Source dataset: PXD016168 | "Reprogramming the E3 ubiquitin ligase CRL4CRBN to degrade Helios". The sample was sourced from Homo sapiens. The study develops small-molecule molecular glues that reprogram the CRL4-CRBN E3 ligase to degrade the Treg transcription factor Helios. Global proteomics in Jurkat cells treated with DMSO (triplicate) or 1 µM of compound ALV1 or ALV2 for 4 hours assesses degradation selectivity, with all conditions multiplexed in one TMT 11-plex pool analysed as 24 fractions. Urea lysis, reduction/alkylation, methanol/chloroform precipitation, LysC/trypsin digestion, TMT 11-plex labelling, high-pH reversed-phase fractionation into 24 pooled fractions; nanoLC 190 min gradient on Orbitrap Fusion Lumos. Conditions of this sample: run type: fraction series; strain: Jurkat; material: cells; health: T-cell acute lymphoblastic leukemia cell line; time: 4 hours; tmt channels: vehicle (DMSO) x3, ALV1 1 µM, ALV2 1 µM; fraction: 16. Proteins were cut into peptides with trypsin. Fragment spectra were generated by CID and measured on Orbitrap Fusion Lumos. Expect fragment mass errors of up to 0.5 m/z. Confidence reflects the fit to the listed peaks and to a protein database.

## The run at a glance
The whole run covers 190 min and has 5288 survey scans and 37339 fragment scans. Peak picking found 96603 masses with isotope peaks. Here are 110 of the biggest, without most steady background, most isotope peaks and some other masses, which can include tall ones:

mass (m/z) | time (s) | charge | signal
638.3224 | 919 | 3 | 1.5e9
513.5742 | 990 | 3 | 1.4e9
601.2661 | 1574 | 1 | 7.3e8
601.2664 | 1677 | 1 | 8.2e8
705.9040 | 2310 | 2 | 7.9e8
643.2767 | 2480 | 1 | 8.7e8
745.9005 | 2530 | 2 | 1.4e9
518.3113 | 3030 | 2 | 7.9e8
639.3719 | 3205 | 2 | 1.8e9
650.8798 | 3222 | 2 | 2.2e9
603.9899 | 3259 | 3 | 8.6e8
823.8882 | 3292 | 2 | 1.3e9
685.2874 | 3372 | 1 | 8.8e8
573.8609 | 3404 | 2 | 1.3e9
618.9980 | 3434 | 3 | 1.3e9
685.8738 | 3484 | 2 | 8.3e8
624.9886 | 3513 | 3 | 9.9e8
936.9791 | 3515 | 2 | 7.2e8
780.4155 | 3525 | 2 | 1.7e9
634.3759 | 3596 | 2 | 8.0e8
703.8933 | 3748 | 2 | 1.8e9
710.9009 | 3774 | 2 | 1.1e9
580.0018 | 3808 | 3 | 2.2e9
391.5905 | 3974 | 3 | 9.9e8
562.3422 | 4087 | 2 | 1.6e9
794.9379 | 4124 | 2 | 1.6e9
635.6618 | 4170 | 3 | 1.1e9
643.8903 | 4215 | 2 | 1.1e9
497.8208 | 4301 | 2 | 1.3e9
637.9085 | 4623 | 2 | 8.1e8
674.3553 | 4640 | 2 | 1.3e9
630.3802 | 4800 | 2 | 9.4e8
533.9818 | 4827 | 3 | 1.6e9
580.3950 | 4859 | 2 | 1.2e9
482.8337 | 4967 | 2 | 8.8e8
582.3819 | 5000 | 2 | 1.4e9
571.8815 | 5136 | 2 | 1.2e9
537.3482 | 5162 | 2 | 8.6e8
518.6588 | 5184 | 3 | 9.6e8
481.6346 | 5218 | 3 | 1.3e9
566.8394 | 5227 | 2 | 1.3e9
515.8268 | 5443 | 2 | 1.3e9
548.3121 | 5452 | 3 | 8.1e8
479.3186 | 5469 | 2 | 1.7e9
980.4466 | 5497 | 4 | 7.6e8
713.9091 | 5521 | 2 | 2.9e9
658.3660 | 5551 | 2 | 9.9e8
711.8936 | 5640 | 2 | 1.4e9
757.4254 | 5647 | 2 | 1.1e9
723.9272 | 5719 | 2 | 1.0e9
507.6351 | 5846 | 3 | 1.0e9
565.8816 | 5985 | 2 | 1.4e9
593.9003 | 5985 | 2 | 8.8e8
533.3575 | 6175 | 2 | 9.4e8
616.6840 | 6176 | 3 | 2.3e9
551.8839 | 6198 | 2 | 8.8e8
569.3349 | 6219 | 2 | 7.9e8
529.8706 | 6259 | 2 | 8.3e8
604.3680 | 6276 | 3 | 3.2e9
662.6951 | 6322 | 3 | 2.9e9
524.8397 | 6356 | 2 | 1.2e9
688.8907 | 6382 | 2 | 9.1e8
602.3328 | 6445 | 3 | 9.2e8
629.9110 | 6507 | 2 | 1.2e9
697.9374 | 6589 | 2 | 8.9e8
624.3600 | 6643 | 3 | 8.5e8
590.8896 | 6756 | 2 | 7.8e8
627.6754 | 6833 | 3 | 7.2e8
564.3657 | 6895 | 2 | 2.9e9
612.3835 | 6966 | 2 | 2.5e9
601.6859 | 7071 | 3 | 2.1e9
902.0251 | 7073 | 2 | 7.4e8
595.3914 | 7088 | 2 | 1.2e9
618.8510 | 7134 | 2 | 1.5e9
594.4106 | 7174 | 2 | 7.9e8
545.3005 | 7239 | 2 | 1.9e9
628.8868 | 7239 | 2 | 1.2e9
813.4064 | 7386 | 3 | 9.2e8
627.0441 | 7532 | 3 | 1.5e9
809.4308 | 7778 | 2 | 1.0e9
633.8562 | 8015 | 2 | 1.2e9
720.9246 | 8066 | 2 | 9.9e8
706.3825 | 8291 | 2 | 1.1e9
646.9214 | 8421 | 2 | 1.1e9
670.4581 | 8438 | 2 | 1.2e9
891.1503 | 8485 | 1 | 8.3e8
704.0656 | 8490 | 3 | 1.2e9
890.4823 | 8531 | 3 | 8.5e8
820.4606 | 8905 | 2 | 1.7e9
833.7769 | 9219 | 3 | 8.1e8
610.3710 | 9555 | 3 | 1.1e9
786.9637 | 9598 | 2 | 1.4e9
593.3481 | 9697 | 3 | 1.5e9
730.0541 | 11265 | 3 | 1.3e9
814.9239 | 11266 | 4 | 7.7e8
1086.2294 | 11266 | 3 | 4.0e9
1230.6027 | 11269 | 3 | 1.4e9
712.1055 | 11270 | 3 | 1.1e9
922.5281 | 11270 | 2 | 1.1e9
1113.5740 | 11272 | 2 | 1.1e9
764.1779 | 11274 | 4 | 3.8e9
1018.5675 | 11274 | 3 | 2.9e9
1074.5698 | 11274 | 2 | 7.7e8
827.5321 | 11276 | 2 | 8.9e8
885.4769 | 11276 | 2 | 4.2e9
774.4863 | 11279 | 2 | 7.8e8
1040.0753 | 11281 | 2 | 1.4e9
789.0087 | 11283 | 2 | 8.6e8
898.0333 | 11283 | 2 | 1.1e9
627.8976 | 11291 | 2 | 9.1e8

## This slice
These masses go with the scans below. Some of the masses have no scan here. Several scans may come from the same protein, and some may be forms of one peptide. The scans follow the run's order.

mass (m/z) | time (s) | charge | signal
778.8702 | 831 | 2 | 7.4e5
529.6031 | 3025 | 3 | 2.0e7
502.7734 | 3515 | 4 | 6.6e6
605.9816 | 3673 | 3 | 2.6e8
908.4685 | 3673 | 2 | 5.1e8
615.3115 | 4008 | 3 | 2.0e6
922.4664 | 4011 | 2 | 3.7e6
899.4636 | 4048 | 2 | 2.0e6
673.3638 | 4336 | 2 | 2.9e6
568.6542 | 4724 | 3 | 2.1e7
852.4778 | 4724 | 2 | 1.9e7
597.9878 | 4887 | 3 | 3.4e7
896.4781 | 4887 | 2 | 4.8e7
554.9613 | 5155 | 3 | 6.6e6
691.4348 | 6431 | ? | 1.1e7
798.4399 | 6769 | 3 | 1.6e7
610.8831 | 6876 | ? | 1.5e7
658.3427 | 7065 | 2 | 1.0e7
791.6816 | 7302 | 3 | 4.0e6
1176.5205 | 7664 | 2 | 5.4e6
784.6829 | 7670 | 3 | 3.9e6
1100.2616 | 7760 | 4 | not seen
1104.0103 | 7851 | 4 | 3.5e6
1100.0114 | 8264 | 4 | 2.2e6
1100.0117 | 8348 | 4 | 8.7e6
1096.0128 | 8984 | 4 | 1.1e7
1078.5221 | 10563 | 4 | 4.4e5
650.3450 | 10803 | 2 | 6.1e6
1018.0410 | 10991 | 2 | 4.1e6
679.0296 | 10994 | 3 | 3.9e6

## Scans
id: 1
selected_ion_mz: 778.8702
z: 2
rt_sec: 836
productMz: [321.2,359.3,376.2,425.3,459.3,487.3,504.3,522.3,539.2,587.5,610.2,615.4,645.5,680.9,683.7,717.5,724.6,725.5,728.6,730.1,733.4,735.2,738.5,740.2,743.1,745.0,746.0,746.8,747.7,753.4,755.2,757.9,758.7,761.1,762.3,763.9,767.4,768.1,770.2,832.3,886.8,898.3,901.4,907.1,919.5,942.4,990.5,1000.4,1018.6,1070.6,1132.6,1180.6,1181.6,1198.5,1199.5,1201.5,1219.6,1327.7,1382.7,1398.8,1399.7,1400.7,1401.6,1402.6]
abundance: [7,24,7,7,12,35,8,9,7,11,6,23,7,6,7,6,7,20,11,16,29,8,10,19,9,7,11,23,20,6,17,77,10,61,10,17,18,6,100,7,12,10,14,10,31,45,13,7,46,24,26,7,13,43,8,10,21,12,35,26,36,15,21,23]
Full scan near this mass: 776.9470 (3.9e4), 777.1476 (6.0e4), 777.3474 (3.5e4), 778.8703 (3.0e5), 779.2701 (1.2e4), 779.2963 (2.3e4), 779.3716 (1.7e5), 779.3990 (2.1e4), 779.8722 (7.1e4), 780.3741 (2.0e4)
Annotation:
770.2 precursor-H2O++
1018.6 b7
942.4 y8
1198.5 y10
1382.7 b10
487.3 b2
919.5 b6
1132.6 b8
1070.6 y9
359.3 b1
615.4 b3
1219.6 b9
725.5 y6
901.4 b6-H2O
1181.6 y10-NH3
990.5 a7
459.3 a2
587.5 a3
522.3 y4-NH3
1199.5 y10 iso1
425.3 y3
1180.6 y10-H2O
1000.4 b7-H2O
321.2 y2-NH3
832.3 b5
539.2 y4
Candidates, best first: {"[TMT6plex]-EQQC[Carbamidomethyl]GSVNSYR": 0.99}

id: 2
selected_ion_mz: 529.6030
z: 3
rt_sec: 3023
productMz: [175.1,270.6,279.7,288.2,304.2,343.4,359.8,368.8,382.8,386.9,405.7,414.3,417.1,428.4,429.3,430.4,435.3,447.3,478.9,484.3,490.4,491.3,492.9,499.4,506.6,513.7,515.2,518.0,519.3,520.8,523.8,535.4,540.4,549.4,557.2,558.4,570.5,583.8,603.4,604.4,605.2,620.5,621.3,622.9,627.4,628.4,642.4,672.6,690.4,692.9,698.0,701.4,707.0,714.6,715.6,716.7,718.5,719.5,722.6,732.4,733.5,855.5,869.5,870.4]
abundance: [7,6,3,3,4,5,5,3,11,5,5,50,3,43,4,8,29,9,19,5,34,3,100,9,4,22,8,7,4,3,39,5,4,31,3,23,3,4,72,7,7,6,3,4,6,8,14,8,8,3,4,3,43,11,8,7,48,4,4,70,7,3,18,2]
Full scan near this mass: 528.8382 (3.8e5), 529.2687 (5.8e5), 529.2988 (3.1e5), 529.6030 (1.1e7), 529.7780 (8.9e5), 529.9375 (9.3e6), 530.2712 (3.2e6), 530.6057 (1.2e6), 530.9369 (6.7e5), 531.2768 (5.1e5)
Annotation:
492.9 b6++
603.4 y4
732.4 y5
718.5 b4
428.4 b5++
707.0 b9++
523.8 precursor-H2O+++
490.4 y3
549.4 b7++
435.3 y6++
558.4 b3
869.5 y6
642.4 b8++
515.2 y7++
430.4 b2
175.1 y1
604.4 y4 iso1
733.5 y5 iso1
343.4 b1
622.9 y9++
304.2 y2
719.5 b4 iso1
855.5 b5
701.4 b4-NH3
491.3 y3 iso1
870.4 y6 iso1
Candidates, best first: {"[TMT6plex]-LSQC[Carbamidomethyl]HELWER": 0.99}

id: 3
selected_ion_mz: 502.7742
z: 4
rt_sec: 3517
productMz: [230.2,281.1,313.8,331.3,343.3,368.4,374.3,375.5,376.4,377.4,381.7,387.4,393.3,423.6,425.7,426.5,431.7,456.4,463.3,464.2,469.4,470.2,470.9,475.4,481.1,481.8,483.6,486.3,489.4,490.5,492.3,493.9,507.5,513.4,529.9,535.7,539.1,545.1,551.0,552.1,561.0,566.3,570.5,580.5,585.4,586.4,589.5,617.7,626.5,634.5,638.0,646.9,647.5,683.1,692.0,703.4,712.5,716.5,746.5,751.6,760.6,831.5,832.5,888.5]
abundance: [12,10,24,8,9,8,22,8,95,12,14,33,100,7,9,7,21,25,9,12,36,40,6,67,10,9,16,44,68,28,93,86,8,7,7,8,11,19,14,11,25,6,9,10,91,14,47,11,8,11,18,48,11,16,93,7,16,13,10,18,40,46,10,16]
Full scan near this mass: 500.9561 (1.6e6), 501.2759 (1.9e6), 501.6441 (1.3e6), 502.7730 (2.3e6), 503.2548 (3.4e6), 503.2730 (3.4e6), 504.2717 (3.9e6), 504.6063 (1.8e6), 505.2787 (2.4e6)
Annotation:
393.3 y8+++
376.4 y1
492.3 y6++
692.0 b10++
585.4 b3
489.4 y2
475.4 y10+++
646.9 y9++
589.5 y8++
831.5 b5
760.6 b11++
490.5 y2 iso1
561.0 y7++
456.4 b2
313.8 y3++
751.6 b11-H2O++
683.1 b10-H2O++
888.5 b6
712.5 y10++
586.4 b3 iso1
716.5 b4
377.4 y1 iso1
634.5 b9++
832.5 b5 iso1
570.5 b8++
343.3 b1
626.5 y3
507.5 b11+++
513.4 b7++
703.4 y10-H2O++
Candidates, best first: {"[TMT6plex]-LLEMDGHNQDHLK[TMT6plex]": 0.99}

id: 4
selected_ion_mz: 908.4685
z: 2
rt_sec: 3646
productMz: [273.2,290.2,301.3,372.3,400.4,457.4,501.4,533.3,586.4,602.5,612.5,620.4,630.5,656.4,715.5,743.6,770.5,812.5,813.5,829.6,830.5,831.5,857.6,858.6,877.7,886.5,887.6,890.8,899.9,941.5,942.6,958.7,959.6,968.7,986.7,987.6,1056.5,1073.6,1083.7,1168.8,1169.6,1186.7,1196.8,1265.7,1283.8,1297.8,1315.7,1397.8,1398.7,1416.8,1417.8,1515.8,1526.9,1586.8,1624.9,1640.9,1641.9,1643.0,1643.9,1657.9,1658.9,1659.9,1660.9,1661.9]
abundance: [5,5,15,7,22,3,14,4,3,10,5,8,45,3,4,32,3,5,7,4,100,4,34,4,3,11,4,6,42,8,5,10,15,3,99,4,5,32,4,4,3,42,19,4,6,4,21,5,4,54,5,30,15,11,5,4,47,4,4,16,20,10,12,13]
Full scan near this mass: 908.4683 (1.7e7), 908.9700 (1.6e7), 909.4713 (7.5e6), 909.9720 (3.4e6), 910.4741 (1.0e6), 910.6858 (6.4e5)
Annotation:
830.5 y7
986.7 b7
1416.8 y12
1641.9 b13
630.5 b4
1186.7 y10
899.9 precursor-H2O++
857.6 b6
1073.6 y9
743.6 b5
1515.8 y13
400.4 b2
1315.7 y11
1196.8 b9
959.6 y8
301.3 b1
1526.9 b12
501.4 b3
958.7 a7
602.5 a4
941.5 y8-H2O
620.4 y5
813.5 y7-NH3
372.3 a2
1283.8 b10
1624.9 b13-NH3
1397.8 b11
290.2 y2
612.5 b4-H2O
812.5 y7-H2O
1056.5 y9-NH3
1417.8 y12 iso1
987.6 b7 iso1
831.5 y7 iso1
533.3 y4
1643.0 b13 iso1
1297.8 y11-H2O
1083.7 b8
829.6 a6
1265.7 b10-H2O
858.6 b6 iso1
968.7 b7-H2O
Candidates, best first: {"[TMT6plex]-AVTELNEPLSNEDR": 0.99}

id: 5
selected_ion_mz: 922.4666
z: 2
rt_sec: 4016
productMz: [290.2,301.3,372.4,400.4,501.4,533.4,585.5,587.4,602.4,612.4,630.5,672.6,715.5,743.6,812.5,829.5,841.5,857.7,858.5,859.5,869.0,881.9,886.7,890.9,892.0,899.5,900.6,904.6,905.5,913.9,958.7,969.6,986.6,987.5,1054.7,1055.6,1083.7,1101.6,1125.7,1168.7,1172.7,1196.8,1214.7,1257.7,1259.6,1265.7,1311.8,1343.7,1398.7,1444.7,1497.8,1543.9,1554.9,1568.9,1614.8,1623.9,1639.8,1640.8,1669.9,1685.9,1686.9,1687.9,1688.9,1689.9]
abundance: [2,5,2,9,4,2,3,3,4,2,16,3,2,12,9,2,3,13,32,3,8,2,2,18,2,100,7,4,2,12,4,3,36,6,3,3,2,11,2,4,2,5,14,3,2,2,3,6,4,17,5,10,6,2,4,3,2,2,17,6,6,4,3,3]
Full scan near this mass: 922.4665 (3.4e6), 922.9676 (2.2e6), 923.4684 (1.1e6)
Against scan 4, the neutral mass is about 28.00 Da heavier. The peaks in common include scan 4's b4, b5, b6, b7, b8, b9, y2 and y4. Moved by the same mass: that scan's b10 to 1311.8, b12 to 1554.9, b13 to 1669.9, y7 to 858.5, y9 to 1101.6.
Annotation:
986.6 b7
858.5 y7
1444.7 y12
1669.9 b13
630.5 b4
1214.7 y10
857.7 b6
913.9 precursor-H2O++
743.6 b5
1101.6 y9
1543.9 y13
400.4 b2
1343.7 y11
1554.9 b12
301.3 b1
1196.8 b9
958.7 a7
1168.7 a9
602.4 a4
501.4 b3
1311.8 b10
841.5 y7-NH3
672.6 y11++
859.5 y7 iso1
533.4 y4
372.4 a2
290.2 y2
1083.7 b8
612.4 b4-H2O
Candidates, best first: {"[TMT6plex]-AVTELNEPLS[Formyl]NEDR": 0.90}

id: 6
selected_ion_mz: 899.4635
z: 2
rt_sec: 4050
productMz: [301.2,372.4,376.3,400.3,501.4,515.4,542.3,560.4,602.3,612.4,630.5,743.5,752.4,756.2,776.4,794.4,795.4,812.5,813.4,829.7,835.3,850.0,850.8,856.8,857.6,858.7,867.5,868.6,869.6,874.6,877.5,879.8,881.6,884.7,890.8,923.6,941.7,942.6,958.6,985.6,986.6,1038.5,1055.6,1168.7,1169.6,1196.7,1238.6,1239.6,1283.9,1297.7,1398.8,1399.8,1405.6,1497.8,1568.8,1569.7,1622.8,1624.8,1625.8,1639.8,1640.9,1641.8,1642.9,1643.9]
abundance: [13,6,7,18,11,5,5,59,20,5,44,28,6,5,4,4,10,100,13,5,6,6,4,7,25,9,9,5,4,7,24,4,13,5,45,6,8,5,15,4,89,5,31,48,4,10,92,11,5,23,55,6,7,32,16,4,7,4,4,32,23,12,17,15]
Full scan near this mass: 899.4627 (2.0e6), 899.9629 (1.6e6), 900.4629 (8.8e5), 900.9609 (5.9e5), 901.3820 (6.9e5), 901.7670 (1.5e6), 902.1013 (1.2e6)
Against scan 4, the neutral mass is about 18.01 Da lighter. Shared peaks include scan 4's b2, b3, b4, b5, b6, b7, b9 and b10. Moved by the same mass: that scan's y4 to 515.4, y5 to 602.3, y7 to 812.5, y8 to 941.7, y9 to 1055.6.
Annotation:
812.5 y7
986.6 b7
1398.8 y12
1168.7 y10
890.8 precursor-H2O++
630.5 b4
1497.8 y13
1055.6 y9
743.5 b5
857.6 b6
1297.7 y11
602.3 y5
400.3 b2
958.6 a7
301.2 b1
813.4 y7 iso1
501.4 b3
1196.7 b9
795.4 y7-NH3
858.7 b6 iso1
941.7 y8
372.4 a2
923.6 y8-H2O
1399.8 y12 iso1
1283.9 b10
1038.5 y9-NH3
829.7 a6
942.6 y8 iso1
515.4 y4
612.4 b4-H2O
794.4 y7-H2O
1169.6 y10 iso1
Candidates, best first: {"[TMT6plex]-AVTELNEPLSNED[Dehydrated]R": 0.50, "[TMT6plex]-AVTELNEPLSNE[Dehydrated]DR": 0.10}
The doubt is over which residue is modified.

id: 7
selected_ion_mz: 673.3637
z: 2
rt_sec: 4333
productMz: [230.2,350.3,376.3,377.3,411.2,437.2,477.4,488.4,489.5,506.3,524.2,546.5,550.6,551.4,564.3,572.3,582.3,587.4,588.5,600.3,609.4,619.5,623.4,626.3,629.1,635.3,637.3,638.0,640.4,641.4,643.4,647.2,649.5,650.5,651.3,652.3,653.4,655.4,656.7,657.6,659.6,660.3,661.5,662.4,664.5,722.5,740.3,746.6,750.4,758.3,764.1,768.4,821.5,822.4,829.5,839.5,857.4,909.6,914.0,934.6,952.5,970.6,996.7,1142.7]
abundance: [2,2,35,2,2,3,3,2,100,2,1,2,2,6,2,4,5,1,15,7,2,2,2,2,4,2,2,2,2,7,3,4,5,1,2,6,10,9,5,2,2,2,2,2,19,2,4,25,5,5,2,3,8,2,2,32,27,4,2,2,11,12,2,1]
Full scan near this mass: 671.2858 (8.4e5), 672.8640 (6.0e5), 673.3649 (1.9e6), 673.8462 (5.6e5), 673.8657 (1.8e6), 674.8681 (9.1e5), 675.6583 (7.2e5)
Annotation:
489.5 y2
376.3 y1
839.5 b8-H2O
857.4 b8
746.6 y5
664.5 precursor-H2O++
588.5 y3
970.6 b9
952.5 b9-H2O
653.4 b6-H2O
600.3 b5
758.3 b7
582.3 b5-H2O
740.3 b7-H2O
909.6 y6
572.3 a5
643.4 a6
437.2 b4
377.3 y1 iso1
829.5 a8
996.7 y7
350.3 b3
Candidates, best first: {"FSDSYASVIK[TMT6plex]": 0.99}

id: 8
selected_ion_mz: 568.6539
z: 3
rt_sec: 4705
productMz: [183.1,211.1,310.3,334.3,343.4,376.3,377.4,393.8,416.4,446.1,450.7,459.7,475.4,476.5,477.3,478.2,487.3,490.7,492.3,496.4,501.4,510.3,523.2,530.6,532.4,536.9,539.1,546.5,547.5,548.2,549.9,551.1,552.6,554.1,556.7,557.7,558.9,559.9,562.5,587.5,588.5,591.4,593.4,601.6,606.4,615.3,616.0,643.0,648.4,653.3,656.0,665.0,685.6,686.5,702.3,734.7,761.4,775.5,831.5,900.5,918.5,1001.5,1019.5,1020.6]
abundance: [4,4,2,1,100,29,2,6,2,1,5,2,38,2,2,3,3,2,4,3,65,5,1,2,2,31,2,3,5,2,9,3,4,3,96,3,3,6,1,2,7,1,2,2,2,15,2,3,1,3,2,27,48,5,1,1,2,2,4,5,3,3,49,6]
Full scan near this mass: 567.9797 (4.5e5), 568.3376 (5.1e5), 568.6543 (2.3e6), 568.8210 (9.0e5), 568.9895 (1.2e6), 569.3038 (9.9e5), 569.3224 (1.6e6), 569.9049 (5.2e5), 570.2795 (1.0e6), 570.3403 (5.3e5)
Annotation:
343.4 y4++
501.4 b7-H2O++ or y7++
1019.5 b7
685.6 y4
475.4 y2
376.3 y1
665.0 b10++
549.9 b8-H2O++
588.5 y3
1020.6 b7 iso1
393.8 y5++
686.5 y4 iso1
900.5 b6-H2O
510.3 b7++
831.5 b5
918.5 b6
1001.5 b7-H2O
377.4 y1 iso1
476.5 y2 iso1
416.4 b5++
Candidates, best first: {"[TMT6plex]-DLEDESTPIVK[TMT6plex]": 0.99}

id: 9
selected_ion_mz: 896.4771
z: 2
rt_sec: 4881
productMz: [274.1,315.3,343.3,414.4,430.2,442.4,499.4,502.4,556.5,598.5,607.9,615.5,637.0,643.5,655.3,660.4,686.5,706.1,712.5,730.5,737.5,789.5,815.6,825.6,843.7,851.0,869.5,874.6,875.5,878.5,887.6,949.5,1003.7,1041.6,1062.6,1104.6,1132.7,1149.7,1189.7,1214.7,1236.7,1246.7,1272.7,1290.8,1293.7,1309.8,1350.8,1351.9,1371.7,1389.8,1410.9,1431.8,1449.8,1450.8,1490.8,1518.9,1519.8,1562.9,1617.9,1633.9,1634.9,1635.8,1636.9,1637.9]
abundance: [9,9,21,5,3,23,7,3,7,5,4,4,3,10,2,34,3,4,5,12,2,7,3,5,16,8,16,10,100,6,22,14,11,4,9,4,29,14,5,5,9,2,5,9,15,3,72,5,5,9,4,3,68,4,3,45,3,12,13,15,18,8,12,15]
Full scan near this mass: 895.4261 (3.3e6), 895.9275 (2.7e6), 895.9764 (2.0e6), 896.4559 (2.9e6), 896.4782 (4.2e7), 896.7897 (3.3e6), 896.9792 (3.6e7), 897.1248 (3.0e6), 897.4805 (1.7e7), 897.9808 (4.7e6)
Annotation:
1350.8 y13
1449.8 y14
1518.9 b13
660.4 y6
1132.7 b9
442.4 b2
887.6 precursor-H2O++
343.3 b1
843.7 b7
1293.7 y12
1149.7 y10
949.5 y8
1617.9 b14
730.5 b6
1003.7 b8
643.5 b5
1389.8 b12
315.3 a1
1236.7 y11
1062.6 y9
274.1 y2
1290.8 b11
556.5 b4
499.4 b3
789.5 y7
712.5 b6-H2O
1351.9 y13 iso1
825.6 b7-H2O
414.4 a2
1272.7 b11-H2O
1189.7 b10
1371.7 b12-H2O
1450.8 y14 iso1
1104.6 a9
615.5 a5
502.4 y4
1519.8 b13 iso1
1431.8 y14-H2O
815.6 a7
1490.8 a13
Candidates, best first: {"[TMT6plex]-LVGGSSIC[Carbamidomethyl]EGTVEVR": 0.99}

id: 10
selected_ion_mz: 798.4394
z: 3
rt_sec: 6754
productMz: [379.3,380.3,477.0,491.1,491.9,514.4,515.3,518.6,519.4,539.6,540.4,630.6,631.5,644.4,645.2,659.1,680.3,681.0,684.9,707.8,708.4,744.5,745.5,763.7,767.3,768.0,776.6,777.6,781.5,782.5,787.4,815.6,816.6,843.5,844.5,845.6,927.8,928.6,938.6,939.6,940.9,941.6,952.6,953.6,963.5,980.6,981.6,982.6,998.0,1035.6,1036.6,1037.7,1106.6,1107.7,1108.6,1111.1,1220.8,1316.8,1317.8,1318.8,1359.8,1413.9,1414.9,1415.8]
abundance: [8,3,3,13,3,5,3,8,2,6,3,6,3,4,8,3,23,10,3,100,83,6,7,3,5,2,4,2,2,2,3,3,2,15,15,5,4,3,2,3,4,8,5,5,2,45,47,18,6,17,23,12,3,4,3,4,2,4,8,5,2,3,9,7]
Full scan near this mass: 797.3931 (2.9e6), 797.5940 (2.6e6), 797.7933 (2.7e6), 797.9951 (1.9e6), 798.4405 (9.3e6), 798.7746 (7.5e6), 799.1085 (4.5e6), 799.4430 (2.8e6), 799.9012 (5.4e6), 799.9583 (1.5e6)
Annotation:
707.8 y13++
980.6 b7
680.3 b11++
1036.6 b18-H2O++
1035.6 y9
843.5 b6
491.1 b7++
514.4 y4
952.6 a7
644.4 b10++
1316.8 y12
1413.9 y13
1106.6 y10
659.1 y12++
815.6 a6
938.6 y8
963.5 b7-NH3
Candidates, best first: {"[TMT6plex]-ASLENVHPPIAPPPTEIPER": 0.99}

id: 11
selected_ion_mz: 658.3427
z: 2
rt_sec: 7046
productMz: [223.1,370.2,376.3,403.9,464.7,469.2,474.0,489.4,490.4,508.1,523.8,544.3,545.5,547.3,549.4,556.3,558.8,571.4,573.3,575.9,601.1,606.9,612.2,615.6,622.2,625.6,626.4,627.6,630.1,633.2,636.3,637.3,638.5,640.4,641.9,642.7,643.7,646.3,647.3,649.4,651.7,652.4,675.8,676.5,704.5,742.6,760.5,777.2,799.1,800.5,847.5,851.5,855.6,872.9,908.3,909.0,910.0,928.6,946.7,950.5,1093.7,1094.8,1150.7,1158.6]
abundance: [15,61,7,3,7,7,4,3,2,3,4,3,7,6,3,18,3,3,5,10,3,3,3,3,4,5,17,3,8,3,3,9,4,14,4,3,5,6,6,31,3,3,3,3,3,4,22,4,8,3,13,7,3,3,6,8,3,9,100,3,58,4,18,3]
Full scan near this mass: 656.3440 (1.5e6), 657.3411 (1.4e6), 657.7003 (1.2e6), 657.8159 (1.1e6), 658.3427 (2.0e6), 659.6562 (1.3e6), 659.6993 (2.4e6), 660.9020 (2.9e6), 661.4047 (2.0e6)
Annotation:
946.7 b8
370.2 y3
1093.7 b9
649.4 precursor-H2O++
760.5 b6
556.3 y5
1150.7 b10
223.1 y2
847.5 b7
928.6 y9 or b8-H2O
469.2 y4
647.3 b5
1094.8 b9 iso1
489.4 b3
Candidates, best first: {"[TMT6plex]-TGTGTLSVFGM[Oxidation]": 0.99}

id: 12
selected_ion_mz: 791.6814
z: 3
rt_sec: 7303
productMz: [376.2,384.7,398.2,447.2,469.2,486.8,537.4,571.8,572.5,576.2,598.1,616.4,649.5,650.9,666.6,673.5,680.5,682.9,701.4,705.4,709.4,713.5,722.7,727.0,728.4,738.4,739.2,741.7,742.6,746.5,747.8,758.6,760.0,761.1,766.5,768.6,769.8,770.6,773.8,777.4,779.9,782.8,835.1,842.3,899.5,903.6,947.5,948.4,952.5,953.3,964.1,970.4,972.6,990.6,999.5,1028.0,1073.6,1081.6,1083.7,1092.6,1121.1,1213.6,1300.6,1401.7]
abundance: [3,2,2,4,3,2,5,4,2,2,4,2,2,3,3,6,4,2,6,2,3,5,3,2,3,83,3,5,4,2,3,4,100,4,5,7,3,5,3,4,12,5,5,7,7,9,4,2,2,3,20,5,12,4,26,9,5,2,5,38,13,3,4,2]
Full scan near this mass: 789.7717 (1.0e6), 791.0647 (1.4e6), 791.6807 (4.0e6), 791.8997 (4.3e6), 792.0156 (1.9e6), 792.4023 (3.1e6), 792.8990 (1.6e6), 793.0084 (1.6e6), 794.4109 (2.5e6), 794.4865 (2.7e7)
Annotation:
1092.6 b17++
999.5 b15++
964.1 b14++
1121.1 b18++
972.6 b6
1028.0 b16++
842.3 y8
768.6 b5-H2O
899.5 b13++
673.5 b4
1073.6 b7
970.4 y9
835.1 b12++
766.5 b11++
447.2 y5
1300.6 y12
376.2 y4
769.8 b5-H2O iso1
1213.6 y11
1401.7 y13
572.5 b3
705.4 y7
576.2 y6
Candidates, best first: {"[TMT6plex]-DNLTLWTSDQQDEEAGEGN with a sodium ion in place of a proton (+21.982 Da) (unlocalised)": 0.40}

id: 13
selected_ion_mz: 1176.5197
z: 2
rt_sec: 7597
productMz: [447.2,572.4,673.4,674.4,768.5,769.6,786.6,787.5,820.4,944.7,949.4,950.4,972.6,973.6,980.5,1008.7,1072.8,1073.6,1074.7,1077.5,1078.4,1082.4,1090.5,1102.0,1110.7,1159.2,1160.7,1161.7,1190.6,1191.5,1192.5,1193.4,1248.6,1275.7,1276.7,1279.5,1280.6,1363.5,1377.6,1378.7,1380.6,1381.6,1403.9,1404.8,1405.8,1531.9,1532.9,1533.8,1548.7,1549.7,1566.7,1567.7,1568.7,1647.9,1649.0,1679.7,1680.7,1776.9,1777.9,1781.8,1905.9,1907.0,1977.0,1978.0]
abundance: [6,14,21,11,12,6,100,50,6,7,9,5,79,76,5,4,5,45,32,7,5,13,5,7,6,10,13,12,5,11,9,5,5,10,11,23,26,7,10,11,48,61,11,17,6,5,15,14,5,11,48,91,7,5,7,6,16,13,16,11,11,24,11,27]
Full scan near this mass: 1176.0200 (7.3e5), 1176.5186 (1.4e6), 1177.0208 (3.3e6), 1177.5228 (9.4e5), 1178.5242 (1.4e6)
Annotation:
786.6 b5
972.6 b6
787.5 b5 iso1
1566.7 y14
1380.6 y13
1073.6 b7
1074.7 b7 iso1
1279.5 y12
673.4 b4
1777.9 b13 iso1
1532.9 b11
1533.8 b11 iso1
572.4 b3
1160.7 b8
1776.9 b13
1161.7 b8 iso1
768.5 b5-H2O
1977.0 b15
1549.7 y14-NH3
1403.9 b10
1905.9 b14
674.4 b4 iso1
1275.7 b9
949.4 y9
1192.5 y11
1077.5 y10
1363.5 y13-NH3
944.7 a6
1679.7 y15
447.2 y5
820.4 y8
950.4 y9 iso1
1078.4 y10 iso1
1647.9 b12
1193.4 y11 iso1
1548.7 y14-H2O
Candidates, best first: {"[TMT6plex]-DNLTLWTSDQQ[Deamidated]DEEAGEGN": 0.60, "[TMT6plex]-DNLTLWTSDQ[Deamidated]QDEEAGEGN": 0.40}
The doubt is over which residue is modified.

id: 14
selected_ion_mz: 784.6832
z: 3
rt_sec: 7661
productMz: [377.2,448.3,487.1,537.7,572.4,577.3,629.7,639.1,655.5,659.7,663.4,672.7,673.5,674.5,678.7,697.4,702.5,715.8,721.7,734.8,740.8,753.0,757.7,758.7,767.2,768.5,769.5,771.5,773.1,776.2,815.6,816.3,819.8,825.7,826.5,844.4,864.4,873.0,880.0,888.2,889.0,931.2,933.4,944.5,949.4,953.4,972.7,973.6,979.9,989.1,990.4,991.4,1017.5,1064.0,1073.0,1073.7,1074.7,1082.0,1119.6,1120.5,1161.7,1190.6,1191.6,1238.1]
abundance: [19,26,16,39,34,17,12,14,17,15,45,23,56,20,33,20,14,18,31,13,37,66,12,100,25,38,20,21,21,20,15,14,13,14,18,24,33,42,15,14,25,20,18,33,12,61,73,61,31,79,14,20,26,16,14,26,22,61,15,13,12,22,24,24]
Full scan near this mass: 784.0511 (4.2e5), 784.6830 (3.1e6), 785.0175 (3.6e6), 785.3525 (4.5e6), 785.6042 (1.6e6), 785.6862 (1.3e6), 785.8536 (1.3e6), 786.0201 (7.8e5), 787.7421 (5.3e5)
Annotation:
989.1 b15++
972.7 b6
953.4 b14++
1082.0 b17++
673.5 b4
768.5 b5-H2O
572.4 b3
1073.7 b7
1017.5 b16++
889.0 b13++
767.2 b11++
1074.7 b7 iso1
769.5 b5-H2O iso1
674.5 b4 iso1
655.5 b4-H2O
815.6 b12-H2O++
702.5 b10++
949.4 y9
Candidates, best first: {"[TMT6plex]-DNLTLWTSDQQ[Deamidated]DEEAGEGN": 0.35, "[TMT6plex]-DN[Deamidated]LTLWTSDQQDEEAGEGN": 0.20, "[TMT6plex]-DNLTLWTSDQ[Deamidated]QDEEAGEGN": 0.10}
The doubt is over which residue is modified.

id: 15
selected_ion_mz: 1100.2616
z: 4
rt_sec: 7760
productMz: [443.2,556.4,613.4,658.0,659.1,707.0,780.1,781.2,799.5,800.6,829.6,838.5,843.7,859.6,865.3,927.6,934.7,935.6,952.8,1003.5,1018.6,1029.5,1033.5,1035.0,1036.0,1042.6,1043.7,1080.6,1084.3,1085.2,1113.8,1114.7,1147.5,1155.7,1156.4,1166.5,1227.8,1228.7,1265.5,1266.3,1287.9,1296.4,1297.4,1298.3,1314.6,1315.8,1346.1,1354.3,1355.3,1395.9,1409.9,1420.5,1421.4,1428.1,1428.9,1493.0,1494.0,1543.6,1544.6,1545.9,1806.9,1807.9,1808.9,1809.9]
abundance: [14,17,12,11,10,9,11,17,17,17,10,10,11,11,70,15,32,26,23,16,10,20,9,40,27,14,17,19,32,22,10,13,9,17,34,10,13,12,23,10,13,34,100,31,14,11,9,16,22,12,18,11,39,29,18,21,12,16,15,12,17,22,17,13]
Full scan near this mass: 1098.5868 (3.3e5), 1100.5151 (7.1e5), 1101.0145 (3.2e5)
Annotation:
1035.0 y19++
1296.4 y24++
1156.4 b19-H2O++
1428.1 y26++
1807.9 b14 iso1
556.4 b3
799.5 b5
1806.9 b14
781.2 y7
927.6 b6
443.2 b2
1314.6 b10
1042.6 b7
1227.8 b9
613.4 b4
1228.7 b9 iso1
1420.5 b24++
1315.8 b10 iso1
1113.8 b8 or y31-H2O+++
838.5 y8
1147.5 y21++
707.0 y13++
Candidates, best first: {"[TMT6plex]-NVLGWQDANSTEFDPTTSHPVVVDM[Oxidation]PEHNPGQ[Deamidated]MGGTMR": 0.60, "[TMT6plex]-NVLGWQDANSTEFDPTTSHPVVVDM[Oxidation]PEHN[Deamidated]PGQMGGTMR": 0.20}
The doubt is over which residue is modified.

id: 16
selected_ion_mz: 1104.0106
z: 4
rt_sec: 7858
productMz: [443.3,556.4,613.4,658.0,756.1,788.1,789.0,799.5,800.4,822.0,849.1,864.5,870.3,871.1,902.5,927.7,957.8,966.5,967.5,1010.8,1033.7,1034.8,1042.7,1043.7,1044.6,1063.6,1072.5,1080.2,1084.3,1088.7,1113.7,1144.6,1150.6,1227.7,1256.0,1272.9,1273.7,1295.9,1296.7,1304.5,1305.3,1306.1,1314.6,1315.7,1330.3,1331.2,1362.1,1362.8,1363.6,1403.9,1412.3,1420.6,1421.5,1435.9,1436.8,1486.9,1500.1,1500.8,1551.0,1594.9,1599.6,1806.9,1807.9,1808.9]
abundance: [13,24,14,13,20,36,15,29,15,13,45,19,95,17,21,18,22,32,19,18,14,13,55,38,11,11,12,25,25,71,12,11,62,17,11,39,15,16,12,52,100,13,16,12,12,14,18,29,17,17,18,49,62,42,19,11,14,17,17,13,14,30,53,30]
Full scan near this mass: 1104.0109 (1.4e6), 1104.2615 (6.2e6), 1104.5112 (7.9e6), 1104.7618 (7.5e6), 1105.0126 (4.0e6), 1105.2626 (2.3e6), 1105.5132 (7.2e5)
Annotation:
1042.7 y19++
1807.9 y33++
1304.5 y24++
1420.6 b24++
788.1 y14++
966.5 y9
1806.9 b14
1362.8 b23++
799.5 b5
556.4 b3
967.5 y9 iso1
927.7 b6
1227.7 b9
800.4 b5 iso1
613.4 b4
1331.2 b35+++
1500.1 y27++
658.0 b10++
443.3 b2
1113.7 b8
1256.0 y23++
Candidates, best first: {"[TMT6plex]-NVLGWQDANSTEFDPTTSHPVVVDMPEHNPGQM[Oxidation]GGTM[Oxidation]R": 0.85}

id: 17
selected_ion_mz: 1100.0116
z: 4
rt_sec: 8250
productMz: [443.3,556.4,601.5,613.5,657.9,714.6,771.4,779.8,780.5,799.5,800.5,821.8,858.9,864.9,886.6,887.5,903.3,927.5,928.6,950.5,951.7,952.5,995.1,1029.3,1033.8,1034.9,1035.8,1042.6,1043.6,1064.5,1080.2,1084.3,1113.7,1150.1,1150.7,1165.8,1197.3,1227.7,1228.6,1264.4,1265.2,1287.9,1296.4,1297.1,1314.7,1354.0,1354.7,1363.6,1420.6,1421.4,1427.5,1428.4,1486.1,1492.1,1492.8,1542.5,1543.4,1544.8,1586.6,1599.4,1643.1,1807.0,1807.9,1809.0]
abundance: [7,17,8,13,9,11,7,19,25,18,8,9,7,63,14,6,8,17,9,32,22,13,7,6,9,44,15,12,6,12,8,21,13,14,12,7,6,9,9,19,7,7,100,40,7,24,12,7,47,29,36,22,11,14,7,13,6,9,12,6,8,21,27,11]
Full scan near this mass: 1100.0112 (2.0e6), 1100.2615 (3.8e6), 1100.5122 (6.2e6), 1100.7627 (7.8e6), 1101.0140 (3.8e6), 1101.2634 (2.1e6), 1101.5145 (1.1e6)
Against scan 16, this peptide measures about 16.00 Da lighter. Shared peaks include that scan's b3, b4, b5, b6, b8, b9, b14 and b24++. Moved by the same mass, divided by the ion's charge: scan 16's y9 to 950.5, y14++ to 779.8, y19++ to 1034.9, y24++ to 1296.4, y27++ to 1492.1.
Annotation:
1296.4 y24++
864.9 y24+++
1420.6 b24++
1034.9 y19++
1427.5 y13 or y26++
950.5 y9
1807.9 b14 iso1
1354.0 y25++ or b23-H2O++
951.7 y9 iso1
1807.0 b14
779.8 y14++
799.5 b5
927.5 b6
556.4 b3
1150.1 b29+++
1492.1 y27++
1113.7 b8
1542.5 y28++
613.5 b4
1042.6 b7
1064.5 y10
1486.1 b25++
714.6 y13++
1227.7 b9
1544.8 b12
928.6 b6 iso1
1228.6 b9 iso1
1643.1 y30++
800.5 b5 iso1
601.5 y11++
1314.7 b10
1165.8 b19++
995.1 y27+++
443.3 b2
1043.6 b7 iso1
1197.3 y22++
Candidates, best first: {"[TMT6plex]-NVLGWQDANSTEFDPTTSHPVVVDMPEHNPGQM[Oxidation]GGTMR": 0.65, "[TMT6plex]-NVLGWQDANSTEFDPTTSHPVVVDMPEHNPGQMGGTM[Oxidation]R": 0.30}
The doubt is over which residue is modified.

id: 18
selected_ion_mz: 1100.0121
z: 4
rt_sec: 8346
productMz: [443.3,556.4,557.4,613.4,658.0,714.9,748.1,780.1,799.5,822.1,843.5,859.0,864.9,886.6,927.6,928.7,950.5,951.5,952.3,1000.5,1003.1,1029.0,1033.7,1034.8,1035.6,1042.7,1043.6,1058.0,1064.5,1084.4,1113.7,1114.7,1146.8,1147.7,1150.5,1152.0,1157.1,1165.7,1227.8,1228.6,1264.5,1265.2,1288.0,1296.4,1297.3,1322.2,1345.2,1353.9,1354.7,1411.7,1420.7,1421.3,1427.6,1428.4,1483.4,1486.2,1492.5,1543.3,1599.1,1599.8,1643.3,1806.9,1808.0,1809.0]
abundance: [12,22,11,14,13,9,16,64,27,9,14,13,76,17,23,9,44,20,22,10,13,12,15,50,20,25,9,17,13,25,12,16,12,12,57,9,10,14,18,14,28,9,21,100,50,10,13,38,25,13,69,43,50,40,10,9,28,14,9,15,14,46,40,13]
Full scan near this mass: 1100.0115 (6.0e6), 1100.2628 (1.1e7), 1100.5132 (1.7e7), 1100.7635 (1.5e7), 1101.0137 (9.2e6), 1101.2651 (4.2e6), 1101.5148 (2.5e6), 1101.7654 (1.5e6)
Against scan 16, the neutral mass is about 15.99 Da lighter. Recurring here: that scan's b3, b4, b5, b6, b8, b9, b14 and b24++. Shifted by that mass, divided by the ion's charge: that scan's y9 to 950.5, y14++ to 780.1, y19++ to 1034.8, y24++ to 1296.4.
Annotation:
1296.4 y24++
1420.7 b24++
780.1 y14++
1427.6 y13
1034.8 y19++
1806.9 b14
950.5 y9
1808.0 b14 iso1
1353.9 y25++
799.5 b5
1042.7 b7
927.6 b6
556.4 b3
951.5 y9 iso1
1227.8 b9
1228.6 b9 iso1
613.4 b4
1165.7 b19++
1064.5 y10
1146.8 y21++
1113.7 b8
443.3 b2
1486.2 b25++
1599.1 b27++
1043.6 b7 iso1
928.7 b6 iso1
Candidates, best first: {"[TMT6plex]-NVLGWQDANSTEFDPTTSHPVVVDMPEHNPGQM[Oxidation]GGTMR": 0.65, "[TMT6plex]-NVLGWQDANSTEFDPTTSHPVVVDMPEHNPGQMGGTM[Oxidation]R": 0.35}
The doubt is over which residue is modified.

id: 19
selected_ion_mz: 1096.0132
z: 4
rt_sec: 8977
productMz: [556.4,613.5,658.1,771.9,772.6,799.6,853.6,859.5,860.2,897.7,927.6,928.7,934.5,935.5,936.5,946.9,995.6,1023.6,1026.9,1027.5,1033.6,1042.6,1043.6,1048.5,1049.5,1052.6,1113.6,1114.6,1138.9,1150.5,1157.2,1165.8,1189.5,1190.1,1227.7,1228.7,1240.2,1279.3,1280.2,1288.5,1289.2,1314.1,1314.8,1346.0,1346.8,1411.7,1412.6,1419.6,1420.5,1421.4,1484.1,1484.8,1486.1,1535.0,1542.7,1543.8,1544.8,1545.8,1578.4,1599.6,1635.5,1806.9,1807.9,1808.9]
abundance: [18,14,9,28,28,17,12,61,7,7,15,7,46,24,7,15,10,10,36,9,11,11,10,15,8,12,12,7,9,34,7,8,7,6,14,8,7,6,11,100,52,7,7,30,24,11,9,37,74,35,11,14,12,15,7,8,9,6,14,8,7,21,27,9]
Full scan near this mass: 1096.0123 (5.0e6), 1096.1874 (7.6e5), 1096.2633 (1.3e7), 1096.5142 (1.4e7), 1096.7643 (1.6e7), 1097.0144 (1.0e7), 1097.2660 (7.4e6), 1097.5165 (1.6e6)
Compared with scan 16, this peptide measures about 31.99 Da lighter. Shared peaks include scan 16's b3, b4, b5, b6, b8, b9, b14 and b24++. Shifted by that mass, divided by the ion's charge: scan 16's y9 to 934.5, y14++ to 771.9, y19++ to 1026.9, y24++ to 1288.5, y27++ to 1484.1.
Annotation:
1288.5 y24++
1420.5 b24++
859.5 y24+++
934.5 y9
1419.6 y26++
1026.9 y19++
1346.0 y25++
771.9 y14++
1807.9 b14 iso1
935.5 y9 iso1
1806.9 b14
556.4 b3
799.6 b5
1048.5 y10
927.6 b6
613.5 b4
1227.7 b9
1113.6 b8
1486.1 b25++
1411.7 y13
1042.6 b7
1484.1 y27++
658.1 y12++ or b10++
1412.6 y13 iso1
1544.8 b12
1138.9 y21++
1228.7 b9 iso1
1543.8 y14 iso1
1165.8 b19++
1049.5 y10 iso1
1114.6 b8 iso1
897.7 y25+++
1314.8 b10
1542.7 y14
1279.3 y24-H2O++
1545.8 b12 iso1
Candidates, best first: {"[TMT6plex]-NVLGWQDANSTEFDPTTSHPVVVDMPEHNPGQMGGTMR": 0.99}

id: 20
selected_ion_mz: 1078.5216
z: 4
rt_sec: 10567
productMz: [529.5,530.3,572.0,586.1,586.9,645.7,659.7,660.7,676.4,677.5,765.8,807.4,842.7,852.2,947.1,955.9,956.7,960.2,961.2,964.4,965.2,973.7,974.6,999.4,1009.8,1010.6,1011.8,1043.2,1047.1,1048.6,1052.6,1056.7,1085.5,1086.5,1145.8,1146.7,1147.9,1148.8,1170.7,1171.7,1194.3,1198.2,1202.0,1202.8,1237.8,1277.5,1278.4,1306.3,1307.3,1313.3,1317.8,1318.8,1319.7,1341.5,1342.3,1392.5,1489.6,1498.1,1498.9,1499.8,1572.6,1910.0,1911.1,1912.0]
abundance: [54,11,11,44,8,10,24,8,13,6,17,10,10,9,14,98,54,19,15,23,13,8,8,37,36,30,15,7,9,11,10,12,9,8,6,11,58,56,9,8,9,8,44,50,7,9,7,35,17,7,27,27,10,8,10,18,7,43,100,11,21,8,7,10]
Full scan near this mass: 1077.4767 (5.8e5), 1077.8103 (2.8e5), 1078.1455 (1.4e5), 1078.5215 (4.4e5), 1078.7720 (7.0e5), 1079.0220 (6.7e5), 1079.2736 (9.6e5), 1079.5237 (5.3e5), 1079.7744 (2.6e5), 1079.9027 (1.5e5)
Annotation:
955.9 y14++
1147.9 y18++
529.5 b7++ or b3
1202.0 b20++
586.1 b8++
1498.1 y25++
1009.8 b16++
1318.8 b22++
1317.8 b9
659.7 b9++
960.2 b15++
765.8 y18+++ or b11++
676.4 b4
1194.3 b30+++
1277.5 y20++
1170.7 b8
973.7 y6
1341.5 y22++
1910.0 y14
1911.1 y14 iso1
1145.8 y8
677.5 b4 iso1
Candidates, best first: {"[TMT6plex]-AVEFHEDLFPDTAGC[Carbamidomethyl]VPATDPHSWWAGDNQQVQK[TMT6plex]": 0.90}

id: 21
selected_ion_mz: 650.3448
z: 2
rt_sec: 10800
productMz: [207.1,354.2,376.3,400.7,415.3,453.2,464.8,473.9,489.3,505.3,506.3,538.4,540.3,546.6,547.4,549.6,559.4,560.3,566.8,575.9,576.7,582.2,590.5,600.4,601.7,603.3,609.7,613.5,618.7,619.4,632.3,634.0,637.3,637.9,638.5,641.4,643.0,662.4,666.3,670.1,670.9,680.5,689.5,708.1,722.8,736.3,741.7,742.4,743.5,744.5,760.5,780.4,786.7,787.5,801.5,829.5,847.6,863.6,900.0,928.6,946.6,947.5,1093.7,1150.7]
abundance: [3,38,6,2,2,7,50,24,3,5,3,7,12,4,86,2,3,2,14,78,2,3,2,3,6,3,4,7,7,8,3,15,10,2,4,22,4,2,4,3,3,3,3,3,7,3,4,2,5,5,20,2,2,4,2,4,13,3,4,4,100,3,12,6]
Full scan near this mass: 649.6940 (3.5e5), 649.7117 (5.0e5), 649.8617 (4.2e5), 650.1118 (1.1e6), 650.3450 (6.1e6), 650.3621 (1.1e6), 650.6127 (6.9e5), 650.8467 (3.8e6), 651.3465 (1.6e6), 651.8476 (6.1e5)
Against scan 11, the neutral mass is about 16.00 Da lighter. The peaks in common include scan 11's b3, b6, b7, b8, b9 and b10. Moved by the same mass: scan 11's y2 to 207.1, y3 to 354.2, y4 to 453.2, y5 to 540.3.
Annotation:
946.6 b8
354.2 y3
641.4 precursor-H2O++
760.5 b6
847.6 b7
540.3 y5
1093.7 b9
619.4 a5
453.2 y4
1150.7 b10
928.6 b8-H2O
829.5 b7-H2O
489.3 b3
207.1 y2
947.5 b8 iso1
Candidates, best first: {"[TMT6plex]-TGTGTLSVFGM": 0.99}

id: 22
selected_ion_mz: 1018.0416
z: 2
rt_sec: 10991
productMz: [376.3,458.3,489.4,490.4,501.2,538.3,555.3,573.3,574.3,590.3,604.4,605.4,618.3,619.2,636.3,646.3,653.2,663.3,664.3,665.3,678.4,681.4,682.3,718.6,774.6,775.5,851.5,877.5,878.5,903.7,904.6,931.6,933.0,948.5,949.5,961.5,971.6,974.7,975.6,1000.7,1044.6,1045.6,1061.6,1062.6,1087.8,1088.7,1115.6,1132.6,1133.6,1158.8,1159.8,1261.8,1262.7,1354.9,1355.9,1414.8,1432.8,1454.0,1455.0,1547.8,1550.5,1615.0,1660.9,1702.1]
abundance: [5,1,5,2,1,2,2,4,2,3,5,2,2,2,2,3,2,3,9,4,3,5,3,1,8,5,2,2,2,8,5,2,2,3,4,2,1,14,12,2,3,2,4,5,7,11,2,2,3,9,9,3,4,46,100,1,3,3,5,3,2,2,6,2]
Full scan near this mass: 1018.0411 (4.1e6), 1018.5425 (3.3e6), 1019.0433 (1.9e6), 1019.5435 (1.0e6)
Annotation:
1354.9 y11
974.7 y7
664.3 b6-NH3
1158.8 y9
774.6 y5
903.7 y6
1087.8 y8
904.6 y6 iso1
775.5 y5 iso1
376.3 y1
681.4 b6
604.4 y3
489.4 y2
665.3 b6-NH3 iso1
1061.6 b10
663.3 b6-H2O
1261.8 b12
1044.6 b10-NH3
1454.0 y12
948.5 b9
605.4 y3 iso1
931.6 b9-NH3
1115.6 b11-NH3
490.4 y2 iso1
877.5 b8
1132.6 b11
1045.6 b10-NH3 iso1
1414.8 b14-NH3
Candidates, best first: {"NGYSC[Carbamidomethyl]VPVALAEGLDIK[TMT6plex]": 0.99}

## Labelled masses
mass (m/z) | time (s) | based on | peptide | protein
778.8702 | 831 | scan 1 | [TMT6plex]-EQQC[Carbamidomethyl]GSVNSYR | CD5
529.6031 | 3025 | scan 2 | [TMT6plex]-LSQC[Carbamidomethyl]HELWER | CD5
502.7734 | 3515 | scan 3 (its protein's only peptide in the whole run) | [TMT6plex]-LLEMDGHNQDHLK[TMT6plex] | KSR1 (rests on one peptide)
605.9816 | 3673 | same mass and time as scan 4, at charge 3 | [TMT6plex]-AVTELNEPLSNEDR | YWHAH
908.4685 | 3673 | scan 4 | [TMT6plex]-AVTELNEPLSNEDR | YWHAH
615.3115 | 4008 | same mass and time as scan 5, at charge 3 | [TMT6plex]-AVTELNEPLS[Formyl]NEDR | YWHAH
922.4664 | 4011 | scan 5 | [TMT6plex]-AVTELNEPLS[Formyl]NEDR | YWHAH
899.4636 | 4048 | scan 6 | [TMT6plex]-AVTELNEPLSNED[Dehydrated]R (uncertain) | YWHAH, if the peptide is right
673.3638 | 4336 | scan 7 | FSDSYASVIK[TMT6plex] | CTPS1
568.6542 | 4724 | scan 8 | [TMT6plex]-DLEDESTPIVK[TMT6plex] | ATP13A1
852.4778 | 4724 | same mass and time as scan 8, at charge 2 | [TMT6plex]-DLEDESTPIVK[TMT6plex] | ATP13A1
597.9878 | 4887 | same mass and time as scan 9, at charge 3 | [TMT6plex]-LVGGSSIC[Carbamidomethyl]EGTVEVR | CD5
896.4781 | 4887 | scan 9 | [TMT6plex]-LVGGSSIC[Carbamidomethyl]EGTVEVR | CD5
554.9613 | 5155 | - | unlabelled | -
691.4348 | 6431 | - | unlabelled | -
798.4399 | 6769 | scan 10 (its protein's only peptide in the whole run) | [TMT6plex]-ASLENVHPPIAPPPTEIPER | CBLL1 (rests on one peptide)
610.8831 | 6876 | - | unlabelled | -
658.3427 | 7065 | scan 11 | [TMT6plex]-TGTGTLSVFGM[Oxidation] | TYMS
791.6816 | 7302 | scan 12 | [TMT6plex]-DNLTLWTSDQQDEEAGEGN, carrying a sodium ion in place of a proton (+21.982 Da) at an undetermined site (only a guess) | YWHAH, if the peptide is right
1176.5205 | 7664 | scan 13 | [TMT6plex]-DNLTLWTSDQQ[Deamidated]DEEAGEGN (site uncertain) | YWHAH
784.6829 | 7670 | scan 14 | [TMT6plex]-DNLTLWTSDQQ[Deamidated]DEEAGEGN (only a guess) | YWHAH, if the peptide is right
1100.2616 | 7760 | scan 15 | [TMT6plex]-NVLGWQDANSTEFDPTTSHPVVVDM[Oxidation]PEHNPGQ[Deamidated]MGGTMR (uncertain) | CTPS1, if the peptide is right
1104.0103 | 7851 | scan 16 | [TMT6plex]-NVLGWQDANSTEFDPTTSHPVVVDMPEHNPGQM[Oxidation]GGTM[Oxidation]R | CTPS1
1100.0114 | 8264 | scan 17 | [TMT6plex]-NVLGWQDANSTEFDPTTSHPVVVDMPEHNPGQM[Oxidation]GGTMR (site uncertain) | CTPS1
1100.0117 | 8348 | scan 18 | [TMT6plex]-NVLGWQDANSTEFDPTTSHPVVVDMPEHNPGQM[Oxidation]GGTMR (site uncertain) | CTPS1
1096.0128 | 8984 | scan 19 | [TMT6plex]-NVLGWQDANSTEFDPTTSHPVVVDMPEHNPGQMGGTMR | CTPS1
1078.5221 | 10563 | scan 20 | [TMT6plex]-AVEFHEDLFPDTAGC[Carbamidomethyl]VPATDPHSWWAGDNQQVQK[TMT6plex] | CORO7
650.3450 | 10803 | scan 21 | [TMT6plex]-TGTGTLSVFGM | TYMS
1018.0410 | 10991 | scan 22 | NGYSC[Carbamidomethyl]VPVALAEGLDIK[TMT6plex] | KDM1A
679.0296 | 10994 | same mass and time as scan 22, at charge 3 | NGYSC[Carbamidomethyl]VPVALAEGLDIK[TMT6plex] | KDM1A

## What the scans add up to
- Scans 1, 2 and 9: 3 peptides of T-cell surface glycoprotein CD5 (CD5, P06127). These scans cover residues 278-292, 318-328 and 347-356 of its 495 residues.
- Scans 4, 5 and 13: 2 peptides of 14-3-3 protein eta (YWHAH, Q04917). These scans cover residues 29-42 and 228-246 of its 246 residues. Scans 6, 12 and 14 may belong here too.
- Scans 7, 16, 17, 18 and 19: 2 peptides of CTP synthase 1 (CTPS1, P17812). These scans cover residues 310-319 and 412-449 of its 591 residues. Scan 15 may belong here too.